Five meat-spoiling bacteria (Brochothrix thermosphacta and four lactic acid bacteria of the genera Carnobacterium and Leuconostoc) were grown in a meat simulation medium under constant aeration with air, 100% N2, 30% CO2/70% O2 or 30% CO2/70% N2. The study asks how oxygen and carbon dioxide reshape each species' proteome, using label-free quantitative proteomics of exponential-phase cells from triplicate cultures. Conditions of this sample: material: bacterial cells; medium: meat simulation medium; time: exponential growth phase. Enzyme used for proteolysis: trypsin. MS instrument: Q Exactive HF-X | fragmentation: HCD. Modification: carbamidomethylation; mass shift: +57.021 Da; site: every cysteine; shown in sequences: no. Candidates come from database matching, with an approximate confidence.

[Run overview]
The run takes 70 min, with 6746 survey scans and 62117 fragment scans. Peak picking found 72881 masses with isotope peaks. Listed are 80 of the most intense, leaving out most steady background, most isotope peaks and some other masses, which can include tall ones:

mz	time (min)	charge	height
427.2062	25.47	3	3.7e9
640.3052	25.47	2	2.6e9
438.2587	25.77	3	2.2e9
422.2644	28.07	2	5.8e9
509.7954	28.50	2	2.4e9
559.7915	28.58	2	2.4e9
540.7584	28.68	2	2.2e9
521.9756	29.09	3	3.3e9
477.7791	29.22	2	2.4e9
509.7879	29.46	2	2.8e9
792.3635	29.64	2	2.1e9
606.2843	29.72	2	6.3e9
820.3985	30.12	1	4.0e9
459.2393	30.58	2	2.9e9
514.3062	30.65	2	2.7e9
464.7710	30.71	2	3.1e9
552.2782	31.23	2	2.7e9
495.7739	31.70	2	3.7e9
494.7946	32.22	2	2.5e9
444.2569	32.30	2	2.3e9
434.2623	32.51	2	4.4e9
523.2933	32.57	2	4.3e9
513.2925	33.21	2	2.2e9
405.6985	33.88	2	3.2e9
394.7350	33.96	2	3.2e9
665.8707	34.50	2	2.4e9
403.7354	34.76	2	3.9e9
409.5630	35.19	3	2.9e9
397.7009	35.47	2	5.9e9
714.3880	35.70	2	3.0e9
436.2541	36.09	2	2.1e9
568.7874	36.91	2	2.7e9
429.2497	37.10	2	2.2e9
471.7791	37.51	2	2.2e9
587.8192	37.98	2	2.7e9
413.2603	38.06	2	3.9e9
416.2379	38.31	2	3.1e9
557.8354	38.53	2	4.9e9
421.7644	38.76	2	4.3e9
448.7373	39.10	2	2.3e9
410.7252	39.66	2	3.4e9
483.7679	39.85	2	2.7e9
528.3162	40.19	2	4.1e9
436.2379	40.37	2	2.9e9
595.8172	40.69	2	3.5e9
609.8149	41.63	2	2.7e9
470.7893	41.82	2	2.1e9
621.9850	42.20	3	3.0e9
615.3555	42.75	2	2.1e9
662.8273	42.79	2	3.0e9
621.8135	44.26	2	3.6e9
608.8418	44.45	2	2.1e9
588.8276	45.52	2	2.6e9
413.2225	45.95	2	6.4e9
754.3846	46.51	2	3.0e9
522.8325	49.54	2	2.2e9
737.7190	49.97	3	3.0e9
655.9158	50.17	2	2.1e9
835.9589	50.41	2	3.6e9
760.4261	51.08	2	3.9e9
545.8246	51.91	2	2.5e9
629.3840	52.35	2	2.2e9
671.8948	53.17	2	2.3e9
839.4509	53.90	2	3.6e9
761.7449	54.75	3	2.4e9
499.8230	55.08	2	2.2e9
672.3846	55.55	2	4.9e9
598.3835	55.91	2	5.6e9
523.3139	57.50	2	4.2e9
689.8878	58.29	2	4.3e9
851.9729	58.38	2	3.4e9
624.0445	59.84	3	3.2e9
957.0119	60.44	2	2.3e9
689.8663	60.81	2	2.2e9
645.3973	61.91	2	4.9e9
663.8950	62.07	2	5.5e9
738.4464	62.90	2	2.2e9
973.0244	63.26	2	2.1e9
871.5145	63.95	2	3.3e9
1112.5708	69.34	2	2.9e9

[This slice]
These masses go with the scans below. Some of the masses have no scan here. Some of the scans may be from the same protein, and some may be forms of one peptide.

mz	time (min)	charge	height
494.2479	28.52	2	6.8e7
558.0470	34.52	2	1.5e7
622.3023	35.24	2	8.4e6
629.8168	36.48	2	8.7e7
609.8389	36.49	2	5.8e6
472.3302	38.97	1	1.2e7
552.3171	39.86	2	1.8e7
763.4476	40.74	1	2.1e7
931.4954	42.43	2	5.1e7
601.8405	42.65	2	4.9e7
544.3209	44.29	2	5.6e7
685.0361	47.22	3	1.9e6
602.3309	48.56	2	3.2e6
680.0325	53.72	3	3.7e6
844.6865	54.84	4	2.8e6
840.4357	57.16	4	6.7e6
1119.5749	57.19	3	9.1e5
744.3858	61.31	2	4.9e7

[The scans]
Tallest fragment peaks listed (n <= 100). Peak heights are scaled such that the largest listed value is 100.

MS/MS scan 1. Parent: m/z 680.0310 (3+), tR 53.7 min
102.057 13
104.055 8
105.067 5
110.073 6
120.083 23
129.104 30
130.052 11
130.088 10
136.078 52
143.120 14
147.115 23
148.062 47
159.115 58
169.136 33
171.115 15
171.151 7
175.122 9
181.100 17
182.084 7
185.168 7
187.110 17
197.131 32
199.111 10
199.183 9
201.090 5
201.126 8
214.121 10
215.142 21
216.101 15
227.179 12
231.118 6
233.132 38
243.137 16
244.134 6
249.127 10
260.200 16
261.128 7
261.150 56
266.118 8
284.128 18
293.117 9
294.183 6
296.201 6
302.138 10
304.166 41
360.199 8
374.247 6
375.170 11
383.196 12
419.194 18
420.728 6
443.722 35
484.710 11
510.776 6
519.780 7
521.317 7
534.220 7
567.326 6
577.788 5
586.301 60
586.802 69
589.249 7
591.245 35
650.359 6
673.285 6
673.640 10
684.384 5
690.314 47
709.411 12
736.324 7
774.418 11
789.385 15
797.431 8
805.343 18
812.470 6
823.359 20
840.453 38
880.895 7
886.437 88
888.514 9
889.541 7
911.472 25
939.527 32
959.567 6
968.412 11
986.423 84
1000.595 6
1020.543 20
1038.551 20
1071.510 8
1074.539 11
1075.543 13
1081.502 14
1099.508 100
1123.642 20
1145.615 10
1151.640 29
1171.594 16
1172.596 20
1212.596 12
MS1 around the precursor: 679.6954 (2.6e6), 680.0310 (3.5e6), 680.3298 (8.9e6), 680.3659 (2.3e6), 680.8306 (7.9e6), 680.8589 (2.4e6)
Likeliest peptide: GIDRPGLMPTLPVVGN[+0.9840]DER isolated at M+1
Chance of being right: 0.85
Close rivals: something else 0.15
From: Phosphate acyltransferase (plsX, A0AAW8R9F9)
Matched peaks: immonium E = 102.057; immonium M = 104.055; a2 = 143.120; b2 = 171.115; y1 = 175.122; b5-H2O^2 = 261.150; internal PVV = 296.201; y2 = 304.166; y3 = 419.194; b8^2 = 420.728; y8^2 = 443.722; b10-H2O^2 = 510.776; b10^2 = 519.780; y4 = 534.220; y5 = 591.245; y6-NH3 = 673.285; y6 = 690.314; b7 = 709.411; y7 = 789.385; b8 = 840.453; y8 = 886.437; b10-H2O = 1020.543; b10 = 1038.551; a11 = 1123.642; b11 = 1151.640

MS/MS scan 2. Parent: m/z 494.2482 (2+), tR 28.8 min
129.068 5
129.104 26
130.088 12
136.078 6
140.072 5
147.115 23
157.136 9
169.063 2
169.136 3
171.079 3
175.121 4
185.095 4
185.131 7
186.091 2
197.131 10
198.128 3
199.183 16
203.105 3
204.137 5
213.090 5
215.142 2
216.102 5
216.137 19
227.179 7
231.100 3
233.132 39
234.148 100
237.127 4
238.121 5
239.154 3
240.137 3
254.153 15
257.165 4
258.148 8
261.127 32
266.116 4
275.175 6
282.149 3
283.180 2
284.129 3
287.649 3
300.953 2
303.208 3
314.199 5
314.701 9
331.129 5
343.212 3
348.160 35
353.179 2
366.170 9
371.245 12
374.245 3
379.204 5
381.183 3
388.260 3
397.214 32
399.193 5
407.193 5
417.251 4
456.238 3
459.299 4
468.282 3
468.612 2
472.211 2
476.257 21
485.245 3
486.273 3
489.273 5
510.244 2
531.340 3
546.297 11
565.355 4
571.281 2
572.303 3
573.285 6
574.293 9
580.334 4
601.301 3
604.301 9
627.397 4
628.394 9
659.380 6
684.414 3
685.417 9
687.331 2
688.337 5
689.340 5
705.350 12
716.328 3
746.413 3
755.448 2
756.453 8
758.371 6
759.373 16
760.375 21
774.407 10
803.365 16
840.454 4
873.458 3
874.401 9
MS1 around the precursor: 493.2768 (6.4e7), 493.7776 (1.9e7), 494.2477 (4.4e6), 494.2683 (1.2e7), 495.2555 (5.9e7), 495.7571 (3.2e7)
Likeliest peptide: IASDDDPVR
Chance of being right: 0.90
From: Phosphate acyltransferase (plsX, A0AAW8R9F9)
Matched peaks: a2 = 157.136; y1 = 175.121; b2 = 185.131; b3-H2O = 254.153; y2-NH3 = 257.165; y3 = 371.245; prec-H2O^2 = 485.245; y4 = 486.273; y5 = 601.301; y6 = 716.328; y7 = 803.365; y8 = 874.401

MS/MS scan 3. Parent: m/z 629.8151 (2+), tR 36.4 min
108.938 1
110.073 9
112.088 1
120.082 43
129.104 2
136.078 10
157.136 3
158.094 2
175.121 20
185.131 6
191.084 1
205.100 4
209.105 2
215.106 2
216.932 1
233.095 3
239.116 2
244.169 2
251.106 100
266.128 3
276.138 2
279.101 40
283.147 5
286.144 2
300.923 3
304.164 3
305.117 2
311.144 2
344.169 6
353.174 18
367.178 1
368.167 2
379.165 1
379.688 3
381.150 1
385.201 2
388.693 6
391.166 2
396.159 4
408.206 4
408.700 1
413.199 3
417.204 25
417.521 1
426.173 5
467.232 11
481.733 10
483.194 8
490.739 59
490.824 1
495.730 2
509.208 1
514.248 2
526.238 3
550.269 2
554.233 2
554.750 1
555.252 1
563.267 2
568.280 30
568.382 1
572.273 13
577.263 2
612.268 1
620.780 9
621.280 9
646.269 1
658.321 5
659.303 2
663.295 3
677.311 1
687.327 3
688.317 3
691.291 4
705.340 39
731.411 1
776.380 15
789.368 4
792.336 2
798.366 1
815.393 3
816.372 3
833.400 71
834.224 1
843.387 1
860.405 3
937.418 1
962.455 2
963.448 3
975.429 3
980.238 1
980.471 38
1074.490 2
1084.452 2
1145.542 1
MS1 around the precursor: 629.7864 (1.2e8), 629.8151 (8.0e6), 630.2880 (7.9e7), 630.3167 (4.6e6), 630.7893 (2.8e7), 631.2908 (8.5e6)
Likeliest peptide: IAVDAMGGDNAPK
Chance of being right: 0.90
From: Phosphate acyltransferase (plsX, A0AAW8R9F9)
Matched peaks: y1-H2O = 129.104; a2 = 157.136; b2 = 185.131; y2 = 244.169; y8 = 789.368; y9 = 860.405; y10 = 975.429; y12 = 1145.542
Looks chimeric with: DYFGAHTYER (2+), giving y1 = 175.121; b2 = 279.101; y2 = 304.164; b3 = 426.173; y3 = 467.232; b4 = 483.194; b5 = 554.233; y4 = 568.280; b6 = 691.291; y5 = 705.340; y6 = 776.380; y7 = 833.400; y8 = 980.471; b9 = 1084.452

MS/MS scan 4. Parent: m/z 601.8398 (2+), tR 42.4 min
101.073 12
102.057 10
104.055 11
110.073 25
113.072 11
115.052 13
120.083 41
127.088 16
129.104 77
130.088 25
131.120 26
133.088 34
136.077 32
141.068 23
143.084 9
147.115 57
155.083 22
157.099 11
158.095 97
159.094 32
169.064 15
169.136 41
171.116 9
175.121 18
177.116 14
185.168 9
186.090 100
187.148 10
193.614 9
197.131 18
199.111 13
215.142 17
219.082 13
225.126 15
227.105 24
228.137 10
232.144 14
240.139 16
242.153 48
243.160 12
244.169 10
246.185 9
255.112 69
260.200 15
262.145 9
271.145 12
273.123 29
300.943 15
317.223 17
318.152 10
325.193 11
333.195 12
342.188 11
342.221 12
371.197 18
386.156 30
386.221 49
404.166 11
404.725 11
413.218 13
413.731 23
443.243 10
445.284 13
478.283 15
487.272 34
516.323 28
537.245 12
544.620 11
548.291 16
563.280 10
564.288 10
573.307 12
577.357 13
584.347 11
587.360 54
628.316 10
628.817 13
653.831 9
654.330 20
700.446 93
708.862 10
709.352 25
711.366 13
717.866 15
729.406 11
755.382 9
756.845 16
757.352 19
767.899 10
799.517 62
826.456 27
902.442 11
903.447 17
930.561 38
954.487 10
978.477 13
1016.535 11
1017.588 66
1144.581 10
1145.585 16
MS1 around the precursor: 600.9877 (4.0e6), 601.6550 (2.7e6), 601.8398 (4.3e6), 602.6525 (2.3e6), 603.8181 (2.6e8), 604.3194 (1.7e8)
Likeliest peptide: NASMVLAAQAVK
Chance of being right: 0.99
From: Phosphate acyltransferase (plsX, A0AAW8R9F9)
Matched peaks: immonium Q = 101.073; immonium M = 104.055; y1-H2O = 129.104; y1-NH3 = 130.088; y1 = 147.115; a2 = 158.095; b2-NH3 = 169.064; b2 = 186.090; y2 = 246.185; b3-H2O = 255.112; internal AAQ = 271.145; b3 = 273.123; y3 = 317.223; internal SMV = 318.152; b4-H2O = 386.156; b4 = 404.166; y4 = 445.284; y5 = 516.323; y6 = 587.360; y7 = 700.446; y8 = 799.517; y9 = 930.561; y10 = 1017.588

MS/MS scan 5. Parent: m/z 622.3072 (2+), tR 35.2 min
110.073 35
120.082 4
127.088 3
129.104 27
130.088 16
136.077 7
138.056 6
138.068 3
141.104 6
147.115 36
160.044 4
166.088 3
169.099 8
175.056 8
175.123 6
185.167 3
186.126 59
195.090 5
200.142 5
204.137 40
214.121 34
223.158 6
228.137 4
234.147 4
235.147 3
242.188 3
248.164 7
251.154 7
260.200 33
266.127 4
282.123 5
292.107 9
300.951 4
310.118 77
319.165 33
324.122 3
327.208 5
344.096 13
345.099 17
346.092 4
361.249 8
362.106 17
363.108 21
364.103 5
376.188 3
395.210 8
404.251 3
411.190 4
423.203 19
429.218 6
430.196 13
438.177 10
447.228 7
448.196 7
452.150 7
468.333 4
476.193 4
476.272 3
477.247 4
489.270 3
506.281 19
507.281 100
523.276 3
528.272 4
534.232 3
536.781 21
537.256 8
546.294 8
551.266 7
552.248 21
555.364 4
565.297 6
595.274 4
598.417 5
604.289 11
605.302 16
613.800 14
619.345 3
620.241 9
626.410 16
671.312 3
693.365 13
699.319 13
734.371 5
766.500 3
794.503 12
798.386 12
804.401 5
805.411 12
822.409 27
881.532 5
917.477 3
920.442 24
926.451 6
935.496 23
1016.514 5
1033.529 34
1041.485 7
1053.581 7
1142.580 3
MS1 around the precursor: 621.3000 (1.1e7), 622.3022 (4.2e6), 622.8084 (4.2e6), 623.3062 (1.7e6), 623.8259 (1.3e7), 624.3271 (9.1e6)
Likeliest peptide: none found

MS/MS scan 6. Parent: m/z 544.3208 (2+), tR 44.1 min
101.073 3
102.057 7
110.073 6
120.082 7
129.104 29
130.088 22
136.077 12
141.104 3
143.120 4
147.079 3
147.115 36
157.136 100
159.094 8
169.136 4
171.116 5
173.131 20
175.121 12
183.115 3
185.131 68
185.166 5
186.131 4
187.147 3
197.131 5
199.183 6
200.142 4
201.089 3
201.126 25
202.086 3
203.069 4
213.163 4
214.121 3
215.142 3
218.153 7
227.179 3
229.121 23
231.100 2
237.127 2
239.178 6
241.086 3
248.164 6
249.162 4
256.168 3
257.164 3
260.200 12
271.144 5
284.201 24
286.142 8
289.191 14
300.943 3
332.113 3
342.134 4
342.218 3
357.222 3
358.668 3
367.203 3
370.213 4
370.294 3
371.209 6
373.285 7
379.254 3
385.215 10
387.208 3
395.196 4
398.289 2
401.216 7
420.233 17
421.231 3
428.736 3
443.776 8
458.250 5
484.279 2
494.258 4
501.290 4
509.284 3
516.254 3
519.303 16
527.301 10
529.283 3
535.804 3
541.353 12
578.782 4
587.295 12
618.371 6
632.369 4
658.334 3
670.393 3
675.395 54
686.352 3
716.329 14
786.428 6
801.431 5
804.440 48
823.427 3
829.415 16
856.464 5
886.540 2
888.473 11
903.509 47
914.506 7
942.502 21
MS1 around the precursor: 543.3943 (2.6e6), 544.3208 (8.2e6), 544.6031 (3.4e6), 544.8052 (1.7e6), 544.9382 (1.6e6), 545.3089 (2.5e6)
Likeliest peptide: AIVEGVVMAAK
Chance of being right: 0.99
From: Phosphate acyltransferase (plsX, A0AAW8R9F9)
Matched peaks: immonium E = 102.057; y1-H2O = 129.104; y1-NH3 = 130.088; y1 = 147.115; a2 = 157.136; b2 = 185.131; internal IV-CO = 185.166; y2-H2O = 200.142; y2-NH3 = 201.126; internal IV = 213.163; y2 = 218.153; internal VE = 229.121; internal GVV = 256.168; b3 = 284.201; internal VEG = 286.142; y3 = 289.191; internal VEGV = 385.215; y4 = 420.233; y5 = 519.303; prec-NH3^2 = 535.804; y6 = 618.371; y7 = 675.395; y8-H2O = 786.428; y8 = 804.440; y9 = 903.509
Looks chimeric with: SDEIRDLLK (2+), giving b2 = 203.069; y2 = 260.200; b3 = 332.113; y3 = 373.285; b6 = 716.329; b7 = 829.415; b8 = 942.502

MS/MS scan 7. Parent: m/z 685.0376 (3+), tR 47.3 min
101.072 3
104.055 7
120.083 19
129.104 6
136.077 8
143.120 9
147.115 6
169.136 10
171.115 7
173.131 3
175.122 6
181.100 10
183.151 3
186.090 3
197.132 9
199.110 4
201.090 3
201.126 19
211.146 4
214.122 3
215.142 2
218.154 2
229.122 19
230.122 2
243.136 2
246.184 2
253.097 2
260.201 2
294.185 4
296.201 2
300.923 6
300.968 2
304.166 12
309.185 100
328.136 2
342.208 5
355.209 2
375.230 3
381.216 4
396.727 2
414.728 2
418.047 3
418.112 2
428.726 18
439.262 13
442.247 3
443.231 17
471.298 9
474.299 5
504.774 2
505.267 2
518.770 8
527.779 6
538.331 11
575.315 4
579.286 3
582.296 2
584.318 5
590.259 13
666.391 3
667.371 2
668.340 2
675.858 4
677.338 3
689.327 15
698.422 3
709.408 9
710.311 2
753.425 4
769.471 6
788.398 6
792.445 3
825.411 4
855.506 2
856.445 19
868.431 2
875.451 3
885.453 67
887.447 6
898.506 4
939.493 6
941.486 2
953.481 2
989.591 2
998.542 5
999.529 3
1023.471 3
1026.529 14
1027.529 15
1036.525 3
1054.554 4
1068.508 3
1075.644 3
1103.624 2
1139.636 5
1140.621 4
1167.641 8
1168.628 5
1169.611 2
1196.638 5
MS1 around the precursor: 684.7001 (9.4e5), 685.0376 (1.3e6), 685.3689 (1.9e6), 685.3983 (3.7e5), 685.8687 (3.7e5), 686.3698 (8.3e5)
Likeliest peptide: GIDRPGLM[+15.9949]PTLPVVGNDER isolated at M+1
Chance of being right: 0.99
From: Phosphate acyltransferase (plsX, A0AAW8R9F9)
Matched peaks: immonium M = 104.055; a2 = 143.120; b2 = 171.115; y1 = 175.122; internal PVV = 296.201; y2 = 304.166; b7^2 = 355.209; b8^2 = 428.726; b4 = 442.247; y8^2 = 443.231; b10-H2O^2 = 518.770; b10^2 = 527.779; b11-H2O^2 = 575.315; b6-NH3 = 579.286; internal PVVGND = 582.296; b11^2 = 584.318; y5 = 590.259; y6 = 689.327; b7 = 709.408; y7 = 788.398; b8-CH4SO = 792.445; b8 = 856.445; y8-NH3 = 868.431; y16-NH3^2 = 875.451; y8 = 885.453; b18^2 = 939.493; y17^2 = 941.486; y9 = 998.542; b10-H2O = 1036.525; b10 = 1054.554; a11 = 1139.636; b11 = 1167.641; y11 = 1196.638

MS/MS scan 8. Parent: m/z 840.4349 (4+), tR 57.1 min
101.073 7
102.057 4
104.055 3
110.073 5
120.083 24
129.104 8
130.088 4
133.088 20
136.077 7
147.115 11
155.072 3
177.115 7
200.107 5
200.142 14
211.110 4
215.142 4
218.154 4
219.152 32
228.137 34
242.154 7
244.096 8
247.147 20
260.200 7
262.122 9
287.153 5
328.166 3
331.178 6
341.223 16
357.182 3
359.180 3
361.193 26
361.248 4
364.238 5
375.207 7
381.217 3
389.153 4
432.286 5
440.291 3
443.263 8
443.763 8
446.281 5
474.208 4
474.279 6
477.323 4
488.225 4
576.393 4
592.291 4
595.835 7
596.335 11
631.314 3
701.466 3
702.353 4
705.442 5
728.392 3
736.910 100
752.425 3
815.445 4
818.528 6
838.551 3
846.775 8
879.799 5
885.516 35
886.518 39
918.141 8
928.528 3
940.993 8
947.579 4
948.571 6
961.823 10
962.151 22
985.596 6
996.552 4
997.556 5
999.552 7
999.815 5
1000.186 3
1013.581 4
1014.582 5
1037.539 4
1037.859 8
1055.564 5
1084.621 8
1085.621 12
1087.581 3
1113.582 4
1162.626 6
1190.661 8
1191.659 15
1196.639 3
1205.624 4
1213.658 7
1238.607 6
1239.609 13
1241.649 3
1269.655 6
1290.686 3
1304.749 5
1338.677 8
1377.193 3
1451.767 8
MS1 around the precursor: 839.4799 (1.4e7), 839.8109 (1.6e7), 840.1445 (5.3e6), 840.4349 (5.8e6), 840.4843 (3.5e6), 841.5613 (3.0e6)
Likeliest peptide: VFNLMDVGANADTKPENIHQYAILASYYAK isolated at M+2
Chance of being right: 0.98
From: Phosphate acyltransferase (plsX, A0AAW8R9F9)
Matched peaks: immonium Q = 101.073; immonium E = 102.057; immonium M = 104.055; immonium H = 110.073; immonium F = 120.083; y1-H2O = 129.104; y1-NH3 = 130.088; immonium Y = 136.077; y1 = 147.115; y2-H2O = 200.142; y2 = 218.154; a2 = 219.152; internal VGA = 228.137; b2 = 247.147; internal ENI = 357.182; internal NLM = 359.180; b3 = 361.193; internal FNL = 375.207; y3 = 381.217; a4 = 446.281; internal NLMD = 474.208; b4 = 474.279; y5 = 631.314; y6 = 702.353; y7 = 815.445; y23^3 = 846.775; y24^3 = 879.799; y25^3 = 918.141; y8 = 928.528; y16^2 = 940.993; y26^3 = 961.823; y26^3 iso1 = 962.151; y9 = 999.552; y28^3 = 1037.539; y18^2 = 1055.564; y10 = 1162.626; y21-H2O^2 = 1196.639; y21^2 = 1205.624; y23^2 = 1269.655; y11 = 1290.686

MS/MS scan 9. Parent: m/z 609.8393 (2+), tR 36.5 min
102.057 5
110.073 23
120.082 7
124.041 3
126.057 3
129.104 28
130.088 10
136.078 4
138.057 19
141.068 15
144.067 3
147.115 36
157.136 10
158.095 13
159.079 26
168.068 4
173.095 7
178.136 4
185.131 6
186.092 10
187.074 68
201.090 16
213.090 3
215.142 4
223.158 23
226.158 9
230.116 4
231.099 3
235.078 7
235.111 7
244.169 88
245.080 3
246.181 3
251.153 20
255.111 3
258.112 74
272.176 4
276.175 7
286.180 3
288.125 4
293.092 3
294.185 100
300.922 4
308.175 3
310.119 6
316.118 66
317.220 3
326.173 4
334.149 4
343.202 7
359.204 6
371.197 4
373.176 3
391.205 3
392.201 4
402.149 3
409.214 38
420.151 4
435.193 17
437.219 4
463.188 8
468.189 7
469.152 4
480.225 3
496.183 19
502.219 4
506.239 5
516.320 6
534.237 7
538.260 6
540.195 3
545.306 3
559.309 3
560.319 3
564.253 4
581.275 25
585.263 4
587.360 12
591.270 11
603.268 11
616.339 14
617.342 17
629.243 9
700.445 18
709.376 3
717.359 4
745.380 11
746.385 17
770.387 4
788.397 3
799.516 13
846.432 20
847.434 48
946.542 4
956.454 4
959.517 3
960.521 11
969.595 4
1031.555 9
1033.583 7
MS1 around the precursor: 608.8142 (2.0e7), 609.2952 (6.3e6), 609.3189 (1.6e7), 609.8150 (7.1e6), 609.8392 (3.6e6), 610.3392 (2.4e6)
Compared with scan 4, the neutral mass is about 16.00 Da heavier. Recurring here: scan 4's b2, y1, y2, y3, y5, y6, y7 and y8. Moved by the same mass: that scan's y9 to 946.542, y10 to 1033.583.
Likeliest peptide: NASM[+15.9949]VLAAQAVK
Chance of being right: 0.99
From: Phosphate acyltransferase (plsX, A0AAW8R9F9)
Matched peaks: y1-H2O = 129.104; y1-NH3 = 130.088; y1 = 147.115; a2 = 158.095; b2 = 186.092; y2 = 246.181; b3-H2O = 255.111; y6^2 = 294.185; y3 = 317.220; b4-H2O = 402.149; y5 = 516.320; y6 = 587.360; y7 = 700.445; y8 = 799.516; y9 = 946.542; b10-NH3 = 956.454; y10 = 1033.583
Looks chimeric with: GEALTEGSIDPK (2+), giving b2 = 187.074; y2 = 244.169; b3 = 258.112; b4 = 371.197; y6 = 616.339; y7 = 745.380; y8 = 846.432; y9 = 959.517

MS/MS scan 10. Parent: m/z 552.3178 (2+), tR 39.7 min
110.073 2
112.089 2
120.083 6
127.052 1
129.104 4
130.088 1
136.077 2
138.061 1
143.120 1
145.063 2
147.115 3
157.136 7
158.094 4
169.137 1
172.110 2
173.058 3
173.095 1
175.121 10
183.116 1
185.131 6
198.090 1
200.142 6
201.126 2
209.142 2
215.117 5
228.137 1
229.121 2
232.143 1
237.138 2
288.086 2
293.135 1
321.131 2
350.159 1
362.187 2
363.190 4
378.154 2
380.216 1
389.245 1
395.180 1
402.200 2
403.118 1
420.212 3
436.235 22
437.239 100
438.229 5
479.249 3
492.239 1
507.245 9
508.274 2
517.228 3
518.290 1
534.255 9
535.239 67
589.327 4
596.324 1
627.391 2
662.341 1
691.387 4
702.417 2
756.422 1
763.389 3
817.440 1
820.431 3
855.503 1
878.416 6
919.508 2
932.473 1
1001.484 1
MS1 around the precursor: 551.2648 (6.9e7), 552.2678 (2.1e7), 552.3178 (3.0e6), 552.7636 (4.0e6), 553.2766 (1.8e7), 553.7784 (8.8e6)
Against scan 6, this peptide measures about 15.99 Da heavier. The peaks in common include scan 6's b2 and y1. Moved by the same mass: that scan's y4 to 436.235, y7 to 691.387, y8 to 820.431, y9 to 919.508.
Likeliest peptide: AIVEGVVM[+15.9949]AAK
Chance of being right: 0.90
From: Phosphate acyltransferase (plsX, A0AAW8R9F9)
Matched peaks: y1-H2O = 129.104; y1-NH3 = 130.088; y1 = 147.115; a2 = 157.136; b2 = 185.131; y2-H2O = 200.142; y2-NH3 = 201.126; y8-NH3^2 = 402.200; y4 = 436.235; y7-CH4SO = 627.391; y7 = 691.387; y8 = 820.431; y9-CH4SO = 855.503; y9 = 919.508

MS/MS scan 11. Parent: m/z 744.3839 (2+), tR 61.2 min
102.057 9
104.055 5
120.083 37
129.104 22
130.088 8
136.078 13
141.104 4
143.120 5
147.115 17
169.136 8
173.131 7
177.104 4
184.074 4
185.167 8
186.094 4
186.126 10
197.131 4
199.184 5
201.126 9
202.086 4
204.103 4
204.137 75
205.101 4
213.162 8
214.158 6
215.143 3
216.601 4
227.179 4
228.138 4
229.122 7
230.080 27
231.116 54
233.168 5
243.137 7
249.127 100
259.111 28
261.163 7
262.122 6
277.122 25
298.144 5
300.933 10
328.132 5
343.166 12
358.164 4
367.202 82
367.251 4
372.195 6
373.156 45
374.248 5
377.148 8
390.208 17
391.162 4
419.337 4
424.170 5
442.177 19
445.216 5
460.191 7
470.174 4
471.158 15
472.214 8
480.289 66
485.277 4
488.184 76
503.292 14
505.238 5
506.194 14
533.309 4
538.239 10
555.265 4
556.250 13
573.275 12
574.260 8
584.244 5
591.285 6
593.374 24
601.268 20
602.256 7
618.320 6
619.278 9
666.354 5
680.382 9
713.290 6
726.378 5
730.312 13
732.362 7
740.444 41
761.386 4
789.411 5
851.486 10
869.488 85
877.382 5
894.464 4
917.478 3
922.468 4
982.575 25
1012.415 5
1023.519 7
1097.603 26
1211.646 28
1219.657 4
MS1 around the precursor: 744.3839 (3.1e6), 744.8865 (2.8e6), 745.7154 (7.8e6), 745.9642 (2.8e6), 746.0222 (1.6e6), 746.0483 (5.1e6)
Likeliest peptide: EFNDIEFILYGK
Chance of being right: 0.99
From: Phosphate acyltransferase (plsX, A0AAW8R9F9)
Matched peaks: a1 = 102.057; immonium F = 120.083; y1-H2O = 129.104; y1-NH3 = 130.088; immonium Y = 136.078; y1 = 147.115; y2-H2O = 186.126; internal IL-CO = 199.184; internal DI-CO = 201.126; internal ND-CO = 202.086; y2 = 204.137; internal IE-CO = 215.143; internal IL = 227.179; internal DI = 229.122; internal ND = 230.080; internal FI-CO = 233.168; internal IE = 243.137; a2 = 249.127; b2-H2O = 259.111; internal FI = 261.163; internal FN = 262.122; b2 = 277.122; internal NDI = 343.166; internal DIE = 358.164; y3 = 367.202; internal IEF-H2O = 372.195; b3-H2O = 373.156; internal FIL = 374.248; internal FND = 377.148; internal IEF = 390.208; b3 = 391.162; internal NDIE = 472.214; y4 = 480.289; b4-H2O = 488.184; internal IEFI = 503.292; internal DIEF = 505.238; b4 = 506.194; a5 = 591.285; y5 = 593.374; b5-H2O = 601.268; b5-NH3 = 602.256; b5 = 619.278; b6-H2O = 730.312; y6 = 740.444; y7 = 869.488; b7-H2O = 877.382; y8 = 982.575; y9 = 1097.603; y10 = 1211.646

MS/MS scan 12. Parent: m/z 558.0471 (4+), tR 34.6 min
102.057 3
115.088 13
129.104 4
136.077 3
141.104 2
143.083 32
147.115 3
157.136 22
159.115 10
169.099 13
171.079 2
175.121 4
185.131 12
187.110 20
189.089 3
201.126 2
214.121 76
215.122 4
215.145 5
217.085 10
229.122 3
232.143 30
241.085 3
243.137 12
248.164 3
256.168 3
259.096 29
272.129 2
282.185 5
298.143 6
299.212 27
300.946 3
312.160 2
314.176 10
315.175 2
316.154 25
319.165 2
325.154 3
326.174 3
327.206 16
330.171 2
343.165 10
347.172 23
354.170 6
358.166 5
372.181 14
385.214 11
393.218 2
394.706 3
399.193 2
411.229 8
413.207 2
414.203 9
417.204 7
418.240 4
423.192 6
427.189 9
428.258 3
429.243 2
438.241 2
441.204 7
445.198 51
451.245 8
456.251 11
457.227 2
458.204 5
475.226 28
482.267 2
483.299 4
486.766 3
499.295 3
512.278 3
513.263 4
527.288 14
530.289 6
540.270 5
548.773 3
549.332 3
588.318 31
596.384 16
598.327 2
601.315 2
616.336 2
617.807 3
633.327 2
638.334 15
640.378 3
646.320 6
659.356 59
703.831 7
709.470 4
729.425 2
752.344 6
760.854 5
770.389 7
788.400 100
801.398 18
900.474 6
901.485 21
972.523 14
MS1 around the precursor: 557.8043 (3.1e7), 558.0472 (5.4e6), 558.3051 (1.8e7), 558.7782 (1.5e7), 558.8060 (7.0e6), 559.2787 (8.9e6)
Likeliest peptide: KPTVGLLNN[+0.9840]GTEENKGNDVTK
Chance of being right: 0.85
Close rivals: something else 0.15
From: Phosphate acyltransferase (plsX, A0AAW8R9F9)
Matched peaks: immonium E = 102.057; y1-H2O = 129.104; y1 = 147.115; y2 = 248.164; a3 = 299.212; b3 = 327.206; y8^2 = 438.241; b5 = 483.299; b6 = 596.384; y11^2 = 617.807; y6 = 633.327; y12^2 = 646.320; y13^2 = 703.831; b7 = 709.470; y14-NH3^2 = 752.344; y14^2 = 760.854

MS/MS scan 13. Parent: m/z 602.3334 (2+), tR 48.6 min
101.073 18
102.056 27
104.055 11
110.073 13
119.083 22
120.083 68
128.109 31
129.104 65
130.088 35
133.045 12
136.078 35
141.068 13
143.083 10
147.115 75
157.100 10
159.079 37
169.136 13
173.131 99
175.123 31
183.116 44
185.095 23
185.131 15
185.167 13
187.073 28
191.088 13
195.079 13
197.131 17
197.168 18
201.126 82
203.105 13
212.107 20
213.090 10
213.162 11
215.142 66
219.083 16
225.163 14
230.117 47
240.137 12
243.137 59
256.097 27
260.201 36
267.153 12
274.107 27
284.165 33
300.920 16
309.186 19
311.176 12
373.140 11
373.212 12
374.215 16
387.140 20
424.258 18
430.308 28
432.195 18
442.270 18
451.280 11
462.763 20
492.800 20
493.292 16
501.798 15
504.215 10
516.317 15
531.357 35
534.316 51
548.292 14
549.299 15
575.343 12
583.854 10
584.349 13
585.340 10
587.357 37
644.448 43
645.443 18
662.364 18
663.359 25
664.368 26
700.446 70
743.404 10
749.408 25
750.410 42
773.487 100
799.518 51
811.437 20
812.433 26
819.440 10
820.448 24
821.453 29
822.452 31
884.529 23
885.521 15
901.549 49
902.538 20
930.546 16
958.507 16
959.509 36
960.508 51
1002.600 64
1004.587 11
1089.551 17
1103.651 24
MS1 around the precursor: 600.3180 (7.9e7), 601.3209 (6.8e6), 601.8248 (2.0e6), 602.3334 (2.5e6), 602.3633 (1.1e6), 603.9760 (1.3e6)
Compared with scan 4, the neutral mass is about 0.99 Da heavier. Recurring here: that scan's y1, y5, y6, y7, y8 and y9. Moved by the same mass: scan 4's b2 to 187.073, b3 to 274.107.
Likeliest peptide: N[+0.9840]ASMVLAAQAVK
Chance of being right: 0.99
From: Phosphate acyltransferase (plsX, A0AAW8R9F9)
Matched peaks: immonium Q = 101.073; immonium M = 104.055; y1-H2O = 129.104; y1-NH3 = 130.088; y1 = 147.115; a2 = 159.079; b2 = 187.073; b3-H2O = 256.097; b3 = 274.107; b4-H2O = 387.140; b5 = 504.215; y5 = 516.317; y6 = 587.357; y7 = 700.446; y8 = 799.518; y9 = 930.546

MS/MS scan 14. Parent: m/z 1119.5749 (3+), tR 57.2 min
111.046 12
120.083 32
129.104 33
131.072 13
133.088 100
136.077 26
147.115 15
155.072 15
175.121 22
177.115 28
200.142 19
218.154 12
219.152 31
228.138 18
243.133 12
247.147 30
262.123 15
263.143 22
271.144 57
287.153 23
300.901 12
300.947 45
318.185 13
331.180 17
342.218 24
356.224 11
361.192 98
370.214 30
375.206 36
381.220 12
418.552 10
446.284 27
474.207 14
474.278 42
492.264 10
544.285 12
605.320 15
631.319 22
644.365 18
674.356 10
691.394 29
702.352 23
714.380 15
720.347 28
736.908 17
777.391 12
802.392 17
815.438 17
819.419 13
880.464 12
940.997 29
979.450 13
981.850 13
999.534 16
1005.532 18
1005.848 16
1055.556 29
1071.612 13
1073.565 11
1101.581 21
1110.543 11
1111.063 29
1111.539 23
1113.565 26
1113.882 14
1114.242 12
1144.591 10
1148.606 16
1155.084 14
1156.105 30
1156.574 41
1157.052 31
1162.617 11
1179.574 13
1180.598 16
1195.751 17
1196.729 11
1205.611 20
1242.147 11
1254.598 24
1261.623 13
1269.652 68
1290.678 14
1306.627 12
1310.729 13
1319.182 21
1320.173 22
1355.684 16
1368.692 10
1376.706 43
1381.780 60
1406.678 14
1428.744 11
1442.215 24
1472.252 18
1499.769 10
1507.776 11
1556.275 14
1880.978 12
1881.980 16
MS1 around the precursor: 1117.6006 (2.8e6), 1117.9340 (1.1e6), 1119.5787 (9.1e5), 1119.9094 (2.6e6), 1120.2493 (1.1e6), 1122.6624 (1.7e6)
Likeliest peptide: VFNLMDVGANADTKPENIHQYAILASYYAK
Chance of being right: 0.99
From: Phosphate acyltransferase (plsX, A0AAW8R9F9)
Matched peaks: immonium F = 120.083; y1-H2O = 129.104; immonium Y = 136.077; y1 = 147.115; y2-H2O = 200.142; y2 = 218.154; a2 = 219.152; internal VGA = 228.138; b2 = 247.147; b3 = 361.192; internal FNL = 375.206; y3 = 381.220; a4 = 446.284; internal NLMD = 474.207; b4 = 474.278; y4 = 544.285; b5 = 605.320; y5 = 631.319; y6 = 702.352; y12^2 = 714.380; b6 = 720.347; b7-NH3 = 802.392; y7 = 815.438; b7 = 819.419; y16^2 = 940.997; y18^2 = 1055.556; prec-H2O^3 = 1113.565; prec-NH3^3 = 1113.882; y20^2 = 1148.606; y10 = 1162.617; b21^2 = 1179.574; y21^2 = 1205.611; y23^2 = 1269.652; y11 = 1290.678; y24^2 = 1319.182; y25^2 = 1376.706; y26^2 = 1442.215; y16 = 1880.978; y16 iso1 = 1881.980

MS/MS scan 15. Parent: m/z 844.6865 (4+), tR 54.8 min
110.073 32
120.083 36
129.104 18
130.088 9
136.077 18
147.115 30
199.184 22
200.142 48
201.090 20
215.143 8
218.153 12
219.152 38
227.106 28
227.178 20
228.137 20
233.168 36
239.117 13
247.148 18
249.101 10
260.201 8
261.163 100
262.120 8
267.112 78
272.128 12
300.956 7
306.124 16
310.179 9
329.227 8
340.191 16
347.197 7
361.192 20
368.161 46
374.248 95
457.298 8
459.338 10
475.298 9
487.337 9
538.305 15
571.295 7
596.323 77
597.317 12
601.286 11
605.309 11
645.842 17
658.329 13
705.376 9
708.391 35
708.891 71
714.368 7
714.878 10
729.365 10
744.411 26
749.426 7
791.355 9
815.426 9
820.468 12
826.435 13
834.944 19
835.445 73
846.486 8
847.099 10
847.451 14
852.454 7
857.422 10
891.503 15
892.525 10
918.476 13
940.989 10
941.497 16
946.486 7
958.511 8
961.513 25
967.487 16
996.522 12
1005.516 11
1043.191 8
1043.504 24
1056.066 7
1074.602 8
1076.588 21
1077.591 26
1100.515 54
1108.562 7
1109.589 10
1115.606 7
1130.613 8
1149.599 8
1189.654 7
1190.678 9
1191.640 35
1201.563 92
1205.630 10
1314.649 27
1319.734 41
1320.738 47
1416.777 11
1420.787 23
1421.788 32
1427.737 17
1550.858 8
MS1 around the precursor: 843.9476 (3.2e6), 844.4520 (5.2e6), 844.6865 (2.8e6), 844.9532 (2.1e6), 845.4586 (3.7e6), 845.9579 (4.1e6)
Likeliest peptide: VFNLM[+15.9949]DVGANADTKPENIHQYAILASYYAK isolated at M+3
Chance of being right: 0.80
Close rivals: something else 0.20
From: Phosphate acyltransferase (plsX, A0AAW8R9F9), if the peptide is right
Matched peaks: immonium H = 110.073; immonium F = 120.083; y1-H2O = 129.104; y1-NH3 = 130.088; immonium Y = 136.077; y1 = 147.115; y2-H2O = 200.142; y2 = 218.153; a2 = 219.152; b2 = 247.148; b3 = 361.192; y11^2 = 645.842; y12-H2O^2 = 705.376; y12^2 = 714.368; y7 = 815.426; y16^2 = 940.989; y16^2 iso1 = 941.497; y17-NH3^2 = 996.522; y21^2 = 1205.630; y12 = 1427.737

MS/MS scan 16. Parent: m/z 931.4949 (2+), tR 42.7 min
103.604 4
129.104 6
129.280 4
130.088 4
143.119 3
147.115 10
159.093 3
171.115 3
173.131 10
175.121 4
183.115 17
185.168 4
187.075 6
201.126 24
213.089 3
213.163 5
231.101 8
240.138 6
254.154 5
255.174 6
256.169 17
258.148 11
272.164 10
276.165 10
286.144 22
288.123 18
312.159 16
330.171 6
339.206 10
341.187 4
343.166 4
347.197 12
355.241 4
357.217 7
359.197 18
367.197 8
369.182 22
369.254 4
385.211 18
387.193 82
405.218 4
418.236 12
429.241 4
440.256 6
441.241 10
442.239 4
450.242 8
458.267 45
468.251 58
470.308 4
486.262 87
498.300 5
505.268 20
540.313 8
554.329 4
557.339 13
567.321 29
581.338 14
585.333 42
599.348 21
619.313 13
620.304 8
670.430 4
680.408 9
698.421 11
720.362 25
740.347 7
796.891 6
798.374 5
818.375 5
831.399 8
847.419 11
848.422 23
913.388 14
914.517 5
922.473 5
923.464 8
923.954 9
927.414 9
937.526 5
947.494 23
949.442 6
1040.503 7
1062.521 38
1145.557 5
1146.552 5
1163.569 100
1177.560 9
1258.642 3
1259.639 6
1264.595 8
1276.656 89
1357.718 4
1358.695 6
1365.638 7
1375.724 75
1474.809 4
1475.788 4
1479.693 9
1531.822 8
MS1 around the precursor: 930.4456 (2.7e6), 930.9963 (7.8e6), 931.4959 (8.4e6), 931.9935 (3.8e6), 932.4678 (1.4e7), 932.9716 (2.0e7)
Likeliest peptide: unidentified

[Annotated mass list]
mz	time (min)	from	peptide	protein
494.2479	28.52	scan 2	IASDDDPVR	plsX
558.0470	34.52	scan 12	KPTVGLLNN[+0.9840]GTEENKGNDVTK	plsX
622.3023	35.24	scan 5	unlabelled	-
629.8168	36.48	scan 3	IAVDAMGGDNAPK	plsX
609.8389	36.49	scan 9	NASM[+15.9949]VLAAQAVK	plsX
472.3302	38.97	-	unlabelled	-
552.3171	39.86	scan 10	AIVEGVVM[+15.9949]AAK	plsX
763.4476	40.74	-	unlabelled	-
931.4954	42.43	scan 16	unlabelled	-
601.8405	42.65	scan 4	NASMVLAAQAVK	plsX
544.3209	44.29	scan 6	AIVEGVVMAAK	plsX
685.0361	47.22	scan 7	GIDRPGLM[+15.9949]PTLPVVGNDER isolated at M+1	plsX
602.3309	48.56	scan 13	N[+0.9840]ASMVLAAQAVK	plsX
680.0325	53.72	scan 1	GIDRPGLMPTLPVVGN[+0.9840]DER isolated at M+1	plsX
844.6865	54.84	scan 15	VFNLM[+15.9949]DVGANADTKPENIHQYAILASYYAK isolated at M+3 (uncertain)	plsX, if the peptide is right
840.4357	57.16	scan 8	VFNLMDVGANADTKPENIHQYAILASYYAK isolated at M+2	plsX
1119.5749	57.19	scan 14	VFNLMDVGANADTKPENIHQYAILASYYAK	plsX
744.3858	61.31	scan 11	EFNDIEFILYGK	plsX

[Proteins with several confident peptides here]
- Scans 1, 2, 3, 4, 6, 7, 8, 9, 10, 11, 12, 13 and 14: 8 peptides of Phosphate acyltransferase (plsX, A0AAW8R9F9). These scans cover residues 3-38, 61-69, 76-87, 116-164 and 171-191 of its 337 residues. Scan 15 may belong here too.